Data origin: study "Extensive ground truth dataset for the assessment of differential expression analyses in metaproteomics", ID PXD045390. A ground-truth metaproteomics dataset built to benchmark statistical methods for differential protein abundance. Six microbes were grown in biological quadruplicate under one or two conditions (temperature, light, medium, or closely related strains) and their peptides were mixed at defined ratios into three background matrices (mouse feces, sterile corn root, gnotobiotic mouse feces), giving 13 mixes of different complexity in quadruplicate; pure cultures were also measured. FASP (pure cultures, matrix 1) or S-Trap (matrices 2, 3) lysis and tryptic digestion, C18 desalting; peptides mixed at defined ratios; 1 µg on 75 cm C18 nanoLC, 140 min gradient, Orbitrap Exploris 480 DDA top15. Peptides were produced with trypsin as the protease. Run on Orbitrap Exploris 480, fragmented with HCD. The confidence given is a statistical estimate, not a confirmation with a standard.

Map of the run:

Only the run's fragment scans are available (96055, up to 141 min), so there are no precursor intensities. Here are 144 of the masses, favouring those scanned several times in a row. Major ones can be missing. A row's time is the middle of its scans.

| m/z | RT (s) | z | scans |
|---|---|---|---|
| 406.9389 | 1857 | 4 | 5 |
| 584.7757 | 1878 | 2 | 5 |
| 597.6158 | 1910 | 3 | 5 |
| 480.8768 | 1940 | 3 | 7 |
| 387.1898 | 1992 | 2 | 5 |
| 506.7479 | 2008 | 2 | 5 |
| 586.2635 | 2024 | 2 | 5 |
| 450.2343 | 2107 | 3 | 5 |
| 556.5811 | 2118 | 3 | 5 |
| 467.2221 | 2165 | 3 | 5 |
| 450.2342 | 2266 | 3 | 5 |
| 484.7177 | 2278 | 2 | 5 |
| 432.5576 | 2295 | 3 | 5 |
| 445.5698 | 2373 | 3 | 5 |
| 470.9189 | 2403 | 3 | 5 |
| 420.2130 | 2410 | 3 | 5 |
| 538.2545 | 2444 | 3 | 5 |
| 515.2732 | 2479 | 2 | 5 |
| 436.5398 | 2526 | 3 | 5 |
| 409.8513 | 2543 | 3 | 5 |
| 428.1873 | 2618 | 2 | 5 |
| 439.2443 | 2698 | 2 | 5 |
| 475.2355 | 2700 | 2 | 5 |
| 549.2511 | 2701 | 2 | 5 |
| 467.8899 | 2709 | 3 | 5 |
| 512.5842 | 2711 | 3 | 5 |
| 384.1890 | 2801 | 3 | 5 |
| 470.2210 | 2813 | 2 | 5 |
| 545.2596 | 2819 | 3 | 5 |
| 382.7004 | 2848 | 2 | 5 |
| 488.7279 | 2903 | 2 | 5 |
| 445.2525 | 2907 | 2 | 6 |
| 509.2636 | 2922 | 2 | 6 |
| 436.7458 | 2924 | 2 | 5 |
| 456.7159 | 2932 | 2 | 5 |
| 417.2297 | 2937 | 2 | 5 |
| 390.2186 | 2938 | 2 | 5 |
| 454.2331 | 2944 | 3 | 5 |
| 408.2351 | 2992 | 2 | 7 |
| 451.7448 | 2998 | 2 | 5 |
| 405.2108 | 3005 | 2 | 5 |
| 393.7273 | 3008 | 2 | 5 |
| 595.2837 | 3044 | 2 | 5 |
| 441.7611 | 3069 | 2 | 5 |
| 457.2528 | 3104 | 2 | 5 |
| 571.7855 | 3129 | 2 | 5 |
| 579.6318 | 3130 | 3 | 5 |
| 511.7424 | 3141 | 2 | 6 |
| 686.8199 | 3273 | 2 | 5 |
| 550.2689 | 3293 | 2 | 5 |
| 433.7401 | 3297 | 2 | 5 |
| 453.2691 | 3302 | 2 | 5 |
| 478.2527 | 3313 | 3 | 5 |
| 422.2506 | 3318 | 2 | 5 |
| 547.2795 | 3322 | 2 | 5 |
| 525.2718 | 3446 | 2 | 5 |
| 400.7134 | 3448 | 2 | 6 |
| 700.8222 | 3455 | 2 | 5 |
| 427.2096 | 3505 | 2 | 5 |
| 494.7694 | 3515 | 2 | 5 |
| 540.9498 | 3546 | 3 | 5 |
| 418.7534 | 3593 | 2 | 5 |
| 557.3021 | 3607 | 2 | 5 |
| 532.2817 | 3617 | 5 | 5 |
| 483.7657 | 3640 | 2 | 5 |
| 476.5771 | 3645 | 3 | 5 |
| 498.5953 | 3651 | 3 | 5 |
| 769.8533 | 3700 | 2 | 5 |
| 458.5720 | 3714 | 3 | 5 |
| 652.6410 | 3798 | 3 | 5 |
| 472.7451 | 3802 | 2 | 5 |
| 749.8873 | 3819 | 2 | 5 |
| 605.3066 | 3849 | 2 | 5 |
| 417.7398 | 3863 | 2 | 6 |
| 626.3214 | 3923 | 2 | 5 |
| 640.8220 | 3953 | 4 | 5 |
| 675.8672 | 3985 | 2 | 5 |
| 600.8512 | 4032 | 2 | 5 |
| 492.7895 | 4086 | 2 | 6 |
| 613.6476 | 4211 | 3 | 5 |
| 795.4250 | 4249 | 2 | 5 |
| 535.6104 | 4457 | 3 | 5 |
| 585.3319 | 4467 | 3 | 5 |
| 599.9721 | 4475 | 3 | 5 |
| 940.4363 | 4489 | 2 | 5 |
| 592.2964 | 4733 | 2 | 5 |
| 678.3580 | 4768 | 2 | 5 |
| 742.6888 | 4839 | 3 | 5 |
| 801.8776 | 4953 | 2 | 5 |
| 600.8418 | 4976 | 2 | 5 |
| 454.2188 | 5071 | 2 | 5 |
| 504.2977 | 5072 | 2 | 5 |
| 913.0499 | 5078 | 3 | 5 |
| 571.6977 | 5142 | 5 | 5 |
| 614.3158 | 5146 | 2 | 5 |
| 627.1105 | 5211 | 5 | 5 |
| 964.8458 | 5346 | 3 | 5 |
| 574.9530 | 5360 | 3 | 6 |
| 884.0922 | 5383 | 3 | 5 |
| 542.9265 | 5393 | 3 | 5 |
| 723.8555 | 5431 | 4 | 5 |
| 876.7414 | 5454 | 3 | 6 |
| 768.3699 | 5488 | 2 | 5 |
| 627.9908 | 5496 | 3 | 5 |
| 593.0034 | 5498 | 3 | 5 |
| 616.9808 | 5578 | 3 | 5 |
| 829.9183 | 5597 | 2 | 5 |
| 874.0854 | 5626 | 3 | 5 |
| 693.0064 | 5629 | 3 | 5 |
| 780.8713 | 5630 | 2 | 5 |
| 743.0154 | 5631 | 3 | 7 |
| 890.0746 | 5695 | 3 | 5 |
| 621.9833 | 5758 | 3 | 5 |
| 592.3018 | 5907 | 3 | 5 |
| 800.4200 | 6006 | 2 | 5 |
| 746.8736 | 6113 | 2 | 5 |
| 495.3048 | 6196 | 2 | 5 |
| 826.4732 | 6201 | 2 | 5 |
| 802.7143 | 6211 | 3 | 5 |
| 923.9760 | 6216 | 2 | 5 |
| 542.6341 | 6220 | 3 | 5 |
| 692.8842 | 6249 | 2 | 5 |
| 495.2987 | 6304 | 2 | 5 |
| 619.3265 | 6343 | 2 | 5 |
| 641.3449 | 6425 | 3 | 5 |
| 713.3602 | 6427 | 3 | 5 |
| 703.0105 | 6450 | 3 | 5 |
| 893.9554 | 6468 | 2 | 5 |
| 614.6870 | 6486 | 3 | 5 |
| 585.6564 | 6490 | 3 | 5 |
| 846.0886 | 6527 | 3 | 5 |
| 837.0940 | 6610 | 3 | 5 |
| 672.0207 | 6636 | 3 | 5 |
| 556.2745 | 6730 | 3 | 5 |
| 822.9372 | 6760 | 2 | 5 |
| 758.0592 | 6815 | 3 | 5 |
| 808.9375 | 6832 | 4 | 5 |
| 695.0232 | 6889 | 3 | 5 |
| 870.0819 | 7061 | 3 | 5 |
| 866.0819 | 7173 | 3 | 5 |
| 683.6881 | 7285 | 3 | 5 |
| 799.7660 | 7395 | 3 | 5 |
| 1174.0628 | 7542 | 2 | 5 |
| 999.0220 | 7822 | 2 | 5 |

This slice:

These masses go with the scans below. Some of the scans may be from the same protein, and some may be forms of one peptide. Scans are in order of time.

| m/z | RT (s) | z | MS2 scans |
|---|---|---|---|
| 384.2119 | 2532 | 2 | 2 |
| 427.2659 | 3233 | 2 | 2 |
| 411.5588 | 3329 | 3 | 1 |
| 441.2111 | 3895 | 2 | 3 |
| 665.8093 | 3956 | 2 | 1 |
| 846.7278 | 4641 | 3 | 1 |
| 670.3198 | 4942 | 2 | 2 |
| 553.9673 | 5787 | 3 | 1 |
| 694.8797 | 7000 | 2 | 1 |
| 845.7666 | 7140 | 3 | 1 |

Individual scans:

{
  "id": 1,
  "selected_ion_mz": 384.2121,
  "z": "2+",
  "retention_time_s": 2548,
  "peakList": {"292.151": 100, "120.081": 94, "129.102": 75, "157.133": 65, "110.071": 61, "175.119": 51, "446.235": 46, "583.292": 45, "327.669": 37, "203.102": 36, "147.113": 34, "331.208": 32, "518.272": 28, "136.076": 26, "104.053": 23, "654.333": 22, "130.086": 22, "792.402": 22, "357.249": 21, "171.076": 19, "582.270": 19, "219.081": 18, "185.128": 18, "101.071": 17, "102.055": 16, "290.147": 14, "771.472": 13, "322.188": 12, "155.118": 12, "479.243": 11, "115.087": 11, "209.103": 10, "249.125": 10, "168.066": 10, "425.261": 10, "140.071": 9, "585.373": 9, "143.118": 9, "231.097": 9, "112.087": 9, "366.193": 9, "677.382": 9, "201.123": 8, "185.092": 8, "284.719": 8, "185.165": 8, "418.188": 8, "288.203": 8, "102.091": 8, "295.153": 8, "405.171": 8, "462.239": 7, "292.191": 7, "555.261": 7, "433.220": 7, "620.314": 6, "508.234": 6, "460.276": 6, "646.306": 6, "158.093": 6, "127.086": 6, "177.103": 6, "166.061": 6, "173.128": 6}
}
Proposed peptide: LAHAEAR
Estimated confidence: 35%
Peak identities: y(1)+ at 175.119, y(4)+ at 446.235, y(5)+ at 583.292, y(5)++ at 292.151, y(6)+ at 654.333, y(6)++ at 327.669, b(2)+ at 185.128, b(3)+ at 322.188, y(1)-NH3+ at 158.093, a(2)+ at 157.133, immonium E at 102.055, immonium H at 110.071, immonium R-NH3 at 112.087

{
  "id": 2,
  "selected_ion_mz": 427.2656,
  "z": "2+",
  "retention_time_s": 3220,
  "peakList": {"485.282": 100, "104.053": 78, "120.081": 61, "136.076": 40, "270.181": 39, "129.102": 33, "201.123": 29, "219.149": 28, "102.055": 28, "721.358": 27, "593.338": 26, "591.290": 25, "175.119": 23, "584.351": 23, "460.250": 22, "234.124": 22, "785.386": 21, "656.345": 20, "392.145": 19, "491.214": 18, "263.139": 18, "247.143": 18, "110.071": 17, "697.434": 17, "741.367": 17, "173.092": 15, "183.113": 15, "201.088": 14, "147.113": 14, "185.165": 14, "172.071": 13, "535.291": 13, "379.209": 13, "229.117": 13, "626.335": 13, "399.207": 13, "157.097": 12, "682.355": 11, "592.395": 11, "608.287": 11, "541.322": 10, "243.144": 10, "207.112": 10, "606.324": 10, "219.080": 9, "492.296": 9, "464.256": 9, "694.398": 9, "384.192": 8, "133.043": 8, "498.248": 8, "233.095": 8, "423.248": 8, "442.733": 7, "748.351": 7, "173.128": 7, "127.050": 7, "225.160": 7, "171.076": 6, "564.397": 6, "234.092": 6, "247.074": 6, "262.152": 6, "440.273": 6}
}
Proposed peptide: GVIVPAAAR
Estimated confidence: 98%
Peak identities: y(1)+ at 175.119, y(5)+ at 485.282, y(5)++ at 243.144, y(6)+ at 584.351, y(7)+ at 697.434, b(2)+ at 157.097, b(3)+ at 270.181, a(2)+ at 129.102
Likely also present: VFEDMAEVEDTHRK, 4+, precursor 427.20. Ions: y(1)+ at 147.113, b(2)+ at 247.143, y(3)+ at 440.273, b(4)+ at 491.214, y(4)+ at 541.322, y(5)+ at 656.345, y(6)+ at 785.386

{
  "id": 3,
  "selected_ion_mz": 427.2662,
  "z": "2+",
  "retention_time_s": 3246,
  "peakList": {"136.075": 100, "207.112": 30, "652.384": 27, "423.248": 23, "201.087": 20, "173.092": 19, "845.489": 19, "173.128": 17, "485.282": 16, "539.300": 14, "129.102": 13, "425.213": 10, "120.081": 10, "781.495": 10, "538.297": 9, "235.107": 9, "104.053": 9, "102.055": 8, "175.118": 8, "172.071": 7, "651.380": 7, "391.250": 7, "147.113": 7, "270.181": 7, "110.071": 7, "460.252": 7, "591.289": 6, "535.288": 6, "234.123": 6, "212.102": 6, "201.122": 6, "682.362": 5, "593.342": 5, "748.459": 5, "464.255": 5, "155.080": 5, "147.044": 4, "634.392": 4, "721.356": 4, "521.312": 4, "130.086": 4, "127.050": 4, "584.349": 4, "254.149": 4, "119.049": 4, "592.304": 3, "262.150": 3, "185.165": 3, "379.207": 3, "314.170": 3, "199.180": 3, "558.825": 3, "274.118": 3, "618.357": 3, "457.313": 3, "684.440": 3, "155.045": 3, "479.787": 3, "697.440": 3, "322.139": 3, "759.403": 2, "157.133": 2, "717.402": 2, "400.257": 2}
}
The same precursor as scan 2 and at about the same time. The peaks in common include scan 2's b(3)+, y(1)+, y(5)+, y(6)+ and y(7)+.
Proposed peptide: GVIVPAAAR
Estimated confidence: 90%
Peak identities: y(1)+ at 175.118, y(5)+ at 485.282, y(6)+ at 584.349, y(7)+ at 697.440, b(3)+ at 270.181, a(2)+ at 129.102

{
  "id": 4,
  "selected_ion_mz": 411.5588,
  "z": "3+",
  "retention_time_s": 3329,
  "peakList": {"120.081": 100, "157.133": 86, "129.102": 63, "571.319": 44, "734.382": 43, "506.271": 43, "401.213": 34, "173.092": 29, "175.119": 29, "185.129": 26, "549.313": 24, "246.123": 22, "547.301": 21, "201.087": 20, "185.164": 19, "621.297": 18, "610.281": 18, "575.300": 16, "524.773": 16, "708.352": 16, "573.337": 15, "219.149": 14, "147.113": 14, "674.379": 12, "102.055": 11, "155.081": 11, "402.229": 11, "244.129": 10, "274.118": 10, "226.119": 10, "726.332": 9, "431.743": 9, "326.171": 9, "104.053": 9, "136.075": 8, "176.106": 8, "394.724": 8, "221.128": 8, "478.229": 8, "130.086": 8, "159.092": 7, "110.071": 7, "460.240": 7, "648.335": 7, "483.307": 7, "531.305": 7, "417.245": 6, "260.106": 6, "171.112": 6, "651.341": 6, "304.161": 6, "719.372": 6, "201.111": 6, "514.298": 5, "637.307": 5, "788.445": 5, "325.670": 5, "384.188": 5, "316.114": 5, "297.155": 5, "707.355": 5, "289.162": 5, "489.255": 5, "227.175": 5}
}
Proposed peptide: ALADKYGLPER
Estimated confidence: 99%
Peak identities: y(1)+ at 175.119, y(2)+ at 304.161, y(3)+ at 401.213, y(3)++ at 201.111, y(4)+ at 514.298, y(5)+ at 571.319, y(6)+ at 734.382, y(7)++ at 431.743, y(8)++ at 489.255, y(9)++ at 524.773, b(2)+ at 185.129, b(7)+ at 719.372, y(3)-NH3+ at 384.188, a(2)+ at 157.133, internal ADKY at 478.229, immonium E at 102.055, immonium Y at 136.075

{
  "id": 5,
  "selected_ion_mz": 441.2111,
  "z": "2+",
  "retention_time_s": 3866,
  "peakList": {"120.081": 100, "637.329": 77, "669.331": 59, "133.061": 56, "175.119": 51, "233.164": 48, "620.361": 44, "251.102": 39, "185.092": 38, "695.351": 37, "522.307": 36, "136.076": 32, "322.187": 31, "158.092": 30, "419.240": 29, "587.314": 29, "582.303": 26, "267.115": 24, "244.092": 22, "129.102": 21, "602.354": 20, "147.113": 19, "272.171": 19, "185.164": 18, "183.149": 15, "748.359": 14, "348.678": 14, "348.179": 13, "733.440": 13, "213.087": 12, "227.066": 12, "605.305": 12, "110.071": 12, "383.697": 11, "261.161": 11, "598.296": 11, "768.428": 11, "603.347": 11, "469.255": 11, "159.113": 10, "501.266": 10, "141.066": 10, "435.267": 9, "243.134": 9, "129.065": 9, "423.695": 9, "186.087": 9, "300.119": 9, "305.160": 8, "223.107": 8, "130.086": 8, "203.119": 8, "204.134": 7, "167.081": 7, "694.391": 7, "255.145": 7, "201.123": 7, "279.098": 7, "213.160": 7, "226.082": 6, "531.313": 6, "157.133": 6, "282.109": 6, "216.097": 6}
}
Proposed peptide: DPSYFPR
Estimated confidence: 99%
Peak identities: y(1)+ at 175.119, y(2)+ at 272.171, y(3)+ at 419.240, y(4)+ at 582.303, y(5)+ at 669.331, y(6)++ at 383.697, b(2)+ at 213.087, b(3)+ at 300.119, y(1)-NH3+ at 158.092, y(2)-NH3+ at 255.145, b(3)-H2O+ at 282.109, a(2)+ at 185.092, immonium F at 120.081, immonium Y at 136.076

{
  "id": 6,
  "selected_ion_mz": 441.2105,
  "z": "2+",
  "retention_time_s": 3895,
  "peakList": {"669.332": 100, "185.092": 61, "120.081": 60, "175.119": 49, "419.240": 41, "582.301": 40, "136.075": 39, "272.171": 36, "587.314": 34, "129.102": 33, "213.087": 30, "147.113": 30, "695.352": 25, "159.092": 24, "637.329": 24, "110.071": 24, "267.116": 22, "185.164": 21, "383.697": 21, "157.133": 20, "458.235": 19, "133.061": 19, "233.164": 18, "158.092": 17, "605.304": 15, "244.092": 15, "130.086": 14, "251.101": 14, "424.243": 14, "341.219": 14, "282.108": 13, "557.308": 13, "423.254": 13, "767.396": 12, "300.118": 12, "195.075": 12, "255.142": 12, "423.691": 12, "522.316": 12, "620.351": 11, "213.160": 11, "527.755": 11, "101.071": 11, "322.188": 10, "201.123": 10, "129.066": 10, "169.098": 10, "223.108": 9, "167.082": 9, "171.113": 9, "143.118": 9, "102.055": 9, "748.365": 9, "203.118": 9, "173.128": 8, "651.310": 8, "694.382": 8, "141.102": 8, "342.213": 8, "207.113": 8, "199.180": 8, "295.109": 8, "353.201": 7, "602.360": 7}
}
Same precursor as scan 5 and at about the same time. Shared peaks include scan 5's b(2)+, b(3)+, y(1)+, y(2)+, y(3)+, y(4)+, y(5)+ and y(6)++.
Proposed peptide: DPSYFPR
Estimated confidence: 99%
Peak identities: y(1)+ at 175.119, y(2)+ at 272.171, y(3)+ at 419.240, y(4)+ at 582.301, y(5)+ at 669.332, y(6)++ at 383.697, b(2)+ at 213.087, b(3)+ at 300.118, y(1)-NH3+ at 158.092, y(2)-NH3+ at 255.142, b(2)-H2O+ at 195.075, b(3)-H2O+ at 282.108, a(2)+ at 185.092, internal SY-CO at 223.108, internal SY at 251.101, immonium F at 120.081, immonium Y at 136.075

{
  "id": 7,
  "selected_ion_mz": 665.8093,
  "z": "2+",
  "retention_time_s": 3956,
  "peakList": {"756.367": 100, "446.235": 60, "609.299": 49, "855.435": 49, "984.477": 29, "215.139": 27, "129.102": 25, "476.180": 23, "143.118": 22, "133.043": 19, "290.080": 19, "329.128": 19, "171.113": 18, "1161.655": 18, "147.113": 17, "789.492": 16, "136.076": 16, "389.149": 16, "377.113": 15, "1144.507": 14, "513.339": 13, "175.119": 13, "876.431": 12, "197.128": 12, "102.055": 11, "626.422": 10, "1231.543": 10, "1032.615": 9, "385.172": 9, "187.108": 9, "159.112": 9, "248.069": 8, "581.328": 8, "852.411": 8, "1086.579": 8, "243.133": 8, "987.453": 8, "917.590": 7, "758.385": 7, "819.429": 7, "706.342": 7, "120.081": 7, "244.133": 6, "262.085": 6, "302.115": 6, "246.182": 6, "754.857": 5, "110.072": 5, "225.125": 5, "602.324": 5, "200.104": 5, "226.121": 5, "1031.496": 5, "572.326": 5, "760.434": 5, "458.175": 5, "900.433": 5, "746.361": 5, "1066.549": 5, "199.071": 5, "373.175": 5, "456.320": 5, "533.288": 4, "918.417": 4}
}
Proposed peptide: VSC[+57.0215]EVFYPSSR
Estimated confidence: 99%
Peak identities: y(1)+ at 175.119, y(4)+ at 446.235, y(5)+ at 609.299, y(6)+ at 756.367, y(7)+ at 855.435, y(8)+ at 984.477, y(9)+ at 1144.507, y(10)+ at 1231.543, b(2)+ at 187.108, b(4)+ at 476.180, b(3)-H2O+ at 329.128, b(4)-H2O+ at 458.175, a(2)+ at 159.112, internal SC[+57.0215] at 248.069, internal C[+57.0215]E-CO at 262.085, internal C[+57.0215]E at 290.080, internal SC[+57.0215]E at 377.113, internal C[+57.0215]EV at 389.149, immonium E at 102.055, immonium F at 120.081, immonium C(cam) at 133.043, immonium Y at 136.076
Likely also present: AVEDKYIGPLVK, 2+, precursor 666.38. Ions: y(1)+ at 147.113, b(2)+ at 171.113, y(2)+ at 246.182, y(4)+ at 456.320, y(5)+ at 513.339, y(6)+ at 626.422, b(6)+ at 706.342, b(7)+ at 819.429, b(10)+ at 1086.579, y(10)+ at 1161.655

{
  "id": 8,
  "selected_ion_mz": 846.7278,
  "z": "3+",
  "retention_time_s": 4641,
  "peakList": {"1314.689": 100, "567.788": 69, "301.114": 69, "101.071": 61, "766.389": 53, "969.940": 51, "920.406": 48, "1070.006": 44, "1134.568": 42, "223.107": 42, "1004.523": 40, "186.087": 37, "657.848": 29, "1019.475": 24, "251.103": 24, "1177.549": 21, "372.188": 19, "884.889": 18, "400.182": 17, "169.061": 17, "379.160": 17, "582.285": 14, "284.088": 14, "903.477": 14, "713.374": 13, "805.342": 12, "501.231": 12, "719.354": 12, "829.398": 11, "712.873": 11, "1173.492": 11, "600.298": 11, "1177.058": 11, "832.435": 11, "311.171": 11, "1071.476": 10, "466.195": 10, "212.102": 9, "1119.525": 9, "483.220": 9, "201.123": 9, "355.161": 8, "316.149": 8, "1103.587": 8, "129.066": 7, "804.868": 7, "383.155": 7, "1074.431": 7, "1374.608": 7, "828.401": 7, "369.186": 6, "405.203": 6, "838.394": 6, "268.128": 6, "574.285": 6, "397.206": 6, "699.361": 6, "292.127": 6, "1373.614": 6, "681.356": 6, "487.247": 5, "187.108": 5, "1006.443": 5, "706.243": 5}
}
Proposed peptide: GQDVTVVAC[+57.0215]GSQSDPRDPSYFPR
Estimated confidence: 99%
Peak identities: y(6)+ at 766.389, y(9)+ at 1134.568, y(9)++ at 567.788, y(14)++ at 804.868, y(15)++ at 884.889, y(16)++ at 920.406, y(17)++ at 969.940, y(18)++ at 1019.475, y(19)++ at 1070.006, y(20)++ at 1119.525, b(2)+ at 186.087, b(3)+ at 301.114, b(4)+ at 400.182, b(5)+ at 501.231, b(6)+ at 600.298, b(7)+ at 699.361, b(2)-NH3+ at 169.061, b(3)-NH3+ at 284.088, b(4)-NH3+ at 383.155, b(5)-H2O+ at 483.220, b(6)-H2O+ at 582.285, b(7)-H2O+ at 681.356, a(4)+ at 372.188, internal VT at 201.123, internal DVT at 316.149, internal DPR at 369.186, immonium Q at 101.071
Likely also present: SYQPNVTAINSIEEK, 2+, precursor 846.92. Ions: b(2)+ at 251.103, b(3)+ at 379.160, y(6)+ at 719.354, y(7)+ at 832.435, y(8)+ at 903.477, y(9)+ at 1004.523, y(10)+ at 1103.587, y(12)+ at 1314.689

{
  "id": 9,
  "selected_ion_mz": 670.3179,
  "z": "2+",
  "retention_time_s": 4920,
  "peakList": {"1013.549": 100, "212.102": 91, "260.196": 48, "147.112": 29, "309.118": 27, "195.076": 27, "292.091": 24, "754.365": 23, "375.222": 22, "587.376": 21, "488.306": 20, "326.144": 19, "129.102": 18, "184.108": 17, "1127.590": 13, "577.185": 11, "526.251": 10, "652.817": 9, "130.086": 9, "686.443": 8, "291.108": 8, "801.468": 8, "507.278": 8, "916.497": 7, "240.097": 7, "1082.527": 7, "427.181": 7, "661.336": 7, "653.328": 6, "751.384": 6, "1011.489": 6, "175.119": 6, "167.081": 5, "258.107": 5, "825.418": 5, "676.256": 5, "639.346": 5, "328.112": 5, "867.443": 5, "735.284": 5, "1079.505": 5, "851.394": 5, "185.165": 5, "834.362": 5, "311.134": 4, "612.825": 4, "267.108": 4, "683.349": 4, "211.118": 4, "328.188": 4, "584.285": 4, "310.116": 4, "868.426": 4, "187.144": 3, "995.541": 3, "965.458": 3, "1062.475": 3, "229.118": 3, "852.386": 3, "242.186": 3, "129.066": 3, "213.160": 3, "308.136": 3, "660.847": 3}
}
Proposed peptide: EQAGEAAVFFDR
Estimated confidence: 90%
Peak identities: y(1)+ at 175.119, y(4)+ at 584.285, y(5)+ at 683.349, y(7)+ at 825.418, y(9)+ at 1011.489, y(10)+ at 1082.527, b(2)+ at 258.107, b(2)-H2O+ at 240.097, b(3)-H2O+ at 311.134
Likely also present: NPNPDDVVIDIK, 2+, precursor 669.85. Ions: y(1)+ at 147.112, b(2)+ at 212.102, y(2)+ at 260.196, b(3)+ at 326.144, y(3)+ at 375.222, y(4)+ at 488.306, y(5)+ at 587.376, y(6)+ at 686.443, y(7)+ at 801.468, b(8)+ at 851.394, y(8)+ at 916.497, y(9)+ at 1013.549, b(10)+ at 1079.505, y(10)+ at 1127.590

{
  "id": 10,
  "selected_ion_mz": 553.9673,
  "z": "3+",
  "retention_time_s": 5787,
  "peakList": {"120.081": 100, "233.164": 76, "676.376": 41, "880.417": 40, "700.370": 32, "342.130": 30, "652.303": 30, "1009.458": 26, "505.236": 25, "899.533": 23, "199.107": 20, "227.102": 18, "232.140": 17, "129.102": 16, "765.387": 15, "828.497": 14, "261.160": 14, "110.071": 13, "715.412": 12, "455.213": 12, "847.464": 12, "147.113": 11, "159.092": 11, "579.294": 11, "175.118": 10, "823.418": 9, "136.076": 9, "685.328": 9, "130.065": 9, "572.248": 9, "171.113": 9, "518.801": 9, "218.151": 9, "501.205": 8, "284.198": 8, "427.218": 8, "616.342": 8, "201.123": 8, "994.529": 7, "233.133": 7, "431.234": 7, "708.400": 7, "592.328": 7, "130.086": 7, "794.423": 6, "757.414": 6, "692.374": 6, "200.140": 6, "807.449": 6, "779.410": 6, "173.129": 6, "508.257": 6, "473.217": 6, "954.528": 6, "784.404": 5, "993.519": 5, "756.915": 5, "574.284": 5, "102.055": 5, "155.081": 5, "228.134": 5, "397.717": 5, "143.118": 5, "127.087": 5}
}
Proposed peptide: FITDFHALVQQAAAK
Estimated confidence: 99%
Peak identities: y(1)+ at 147.113, y(2)+ at 218.151, y(6)+ at 616.342, y(7)+ at 715.412, y(8)+ at 828.497, y(9)+ at 899.533, y(10)++ at 518.801, y(11)++ at 592.328, y(13)++ at 700.370, y(14)++ at 756.915, b(2)+ at 261.160, y(1)-H2O+ at 129.102, y(1)-NH3+ at 130.086, y(2)-H2O+ at 200.140, y(2)-NH3+ at 201.123, a(2)+ at 233.164, internal ALV at 284.198, immonium H at 110.071, immonium F at 120.081, y(14)++ isotope at 757.414
Likely also present: ASDNAAYWSIATTMR, 3+, precursor 553.26. Ions: y(1)+ at 175.118, y(4)+ at 508.257, y(5)+ at 579.294, y(6)+ at 692.374, y(7)+ at 779.410

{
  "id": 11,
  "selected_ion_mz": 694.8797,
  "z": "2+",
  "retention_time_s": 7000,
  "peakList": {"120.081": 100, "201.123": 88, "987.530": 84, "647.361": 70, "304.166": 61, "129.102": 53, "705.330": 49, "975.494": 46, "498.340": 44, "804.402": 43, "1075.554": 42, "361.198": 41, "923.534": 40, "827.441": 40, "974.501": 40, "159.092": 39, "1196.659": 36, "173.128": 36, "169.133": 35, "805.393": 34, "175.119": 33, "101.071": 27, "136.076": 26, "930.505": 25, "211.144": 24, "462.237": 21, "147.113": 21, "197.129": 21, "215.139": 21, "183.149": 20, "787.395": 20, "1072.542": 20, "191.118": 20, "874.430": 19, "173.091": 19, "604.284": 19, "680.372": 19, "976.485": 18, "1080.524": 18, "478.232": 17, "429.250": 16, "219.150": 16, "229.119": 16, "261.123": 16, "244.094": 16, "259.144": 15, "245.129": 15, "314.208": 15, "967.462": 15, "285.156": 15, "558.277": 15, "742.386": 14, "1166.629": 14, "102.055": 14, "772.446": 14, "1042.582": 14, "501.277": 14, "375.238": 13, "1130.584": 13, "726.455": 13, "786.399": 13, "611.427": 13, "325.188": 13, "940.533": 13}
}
Proposed peptide: SLLTGLVTGADWR
Estimated confidence: 99%
Peak identities: y(1)+ at 175.119, y(2)+ at 361.198, y(5)+ at 604.284, y(6)+ at 705.330, y(7)+ at 804.402, y(9)+ at 974.501, y(10)+ at 1075.554, b(2)+ at 201.123, b(3)+ at 314.208, a(2)+ at 173.128, internal GAD at 244.094, immonium W at 159.092
Likely also present: VGFVGGM[+15.9949]DIPLIR, 2+, precursor 695.39. Ions: b(3)+ at 304.166, y(4)+ at 498.340, y(5)+ at 611.427, y(6)+ at 726.455, y(8)+ at 930.505, y(9)+ at 987.530

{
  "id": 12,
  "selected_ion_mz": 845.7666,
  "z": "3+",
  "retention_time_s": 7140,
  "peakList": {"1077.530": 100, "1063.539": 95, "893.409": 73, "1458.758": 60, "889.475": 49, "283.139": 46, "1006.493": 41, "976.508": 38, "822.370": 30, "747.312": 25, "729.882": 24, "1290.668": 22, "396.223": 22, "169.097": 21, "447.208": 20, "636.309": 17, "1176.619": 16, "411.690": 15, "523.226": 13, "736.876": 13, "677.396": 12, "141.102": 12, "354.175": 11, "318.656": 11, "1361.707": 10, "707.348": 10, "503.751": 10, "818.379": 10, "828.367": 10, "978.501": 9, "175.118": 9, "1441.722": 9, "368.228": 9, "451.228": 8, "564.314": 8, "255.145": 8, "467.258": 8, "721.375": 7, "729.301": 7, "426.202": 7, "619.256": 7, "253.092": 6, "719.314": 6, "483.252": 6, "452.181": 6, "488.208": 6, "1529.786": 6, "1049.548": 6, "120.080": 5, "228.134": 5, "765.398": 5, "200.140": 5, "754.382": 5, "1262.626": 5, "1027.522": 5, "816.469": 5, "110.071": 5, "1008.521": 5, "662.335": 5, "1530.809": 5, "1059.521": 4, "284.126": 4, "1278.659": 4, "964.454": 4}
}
Proposed peptide: HDAQALADALAPANLSSPDILFER
Estimated confidence: 99%
Peak identities: y(1)+ at 175.118, y(3)+ at 451.228, y(4)+ at 564.314, y(5)+ at 677.396, y(7)+ at 889.475, y(8)+ at 976.508, y(9)+ at 1063.539, y(10)+ at 1176.619, y(11)+ at 1290.668, y(12)+ at 1361.707, y(13)+ at 1458.758, y(13)++ at 729.882, y(14)+ at 1529.786, y(14)++ at 765.398, b(2)+ at 253.092, b(5)+ at 523.226, b(6)+ at 636.309, b(6)++ at 318.656, b(7)+ at 707.348, b(7)++ at 354.175, b(8)+ at 822.370, b(8)++ at 411.690, b(9)+ at 893.409, b(9)++ at 447.208, b(10)+ at 1006.493, b(10)++ at 503.751, b(11)+ at 1077.530, b(15)++ at 736.876, y(13)-NH3+ at 1441.722, y(13)-NH3++ at 721.375, b(11)-H2O+ at 1059.521, a(10)+ at 978.501, internal AP-CO at 141.102, internal AP at 169.097, internal NL-CO at 200.140, internal NL at 228.134, internal PAN at 283.139, internal PANL at 396.223, internal PANLS at 483.252, immonium H at 110.071, immonium F at 120.080

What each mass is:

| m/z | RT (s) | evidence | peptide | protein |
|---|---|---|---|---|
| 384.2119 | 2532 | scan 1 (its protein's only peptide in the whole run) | LAHAEAR (only a guess) | HTH tetR-type domain-containing protein (A0A4Q1U0C5), if the peptide is right (rests on one peptide) |
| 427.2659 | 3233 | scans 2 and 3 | GVIVPAAAR | Glycosyltransferase (Q1ML47) |
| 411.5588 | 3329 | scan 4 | ALADKYGLPER | Glycosyltransferase (Q1ML47) |
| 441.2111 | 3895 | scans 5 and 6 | DPSYFPR | Glycosyltransferase (Q1ML47) |
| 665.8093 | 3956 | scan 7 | VSC[+57.0215]EVFYPSSR | Glycosyltransferase (Q1ML47) |
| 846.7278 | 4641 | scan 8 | GQDVTVVAC[+57.0215]GSQSDPRDPSYFPR | Glycosyltransferase (Q1ML47) |
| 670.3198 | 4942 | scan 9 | EQAGEAAVFFDR | Glycosyltransferase (Q1ML47) |
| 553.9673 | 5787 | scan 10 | FITDFHALVQQAAAK | Glycosyltransferase (Q1ML47) |
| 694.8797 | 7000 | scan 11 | SLLTGLVTGADWR | Glycosyltransferase (Q1ML47) |
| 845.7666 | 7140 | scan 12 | HDAQALADALAPANLSSPDILFER | Glycosyltransferase (Q1ML47) |

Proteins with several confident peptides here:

- Scans 2, 3, 4, 5, 6, 7, 8, 9, 10, 11 and 12: 9 peptides of Glycosyltransferase (RL0811A, Q1ML47, Rhizobium johnstonii). These scans cover residues 76-88, 163-173, 187-206, 234-256, 324-359 and 374-388 of its 390 residues.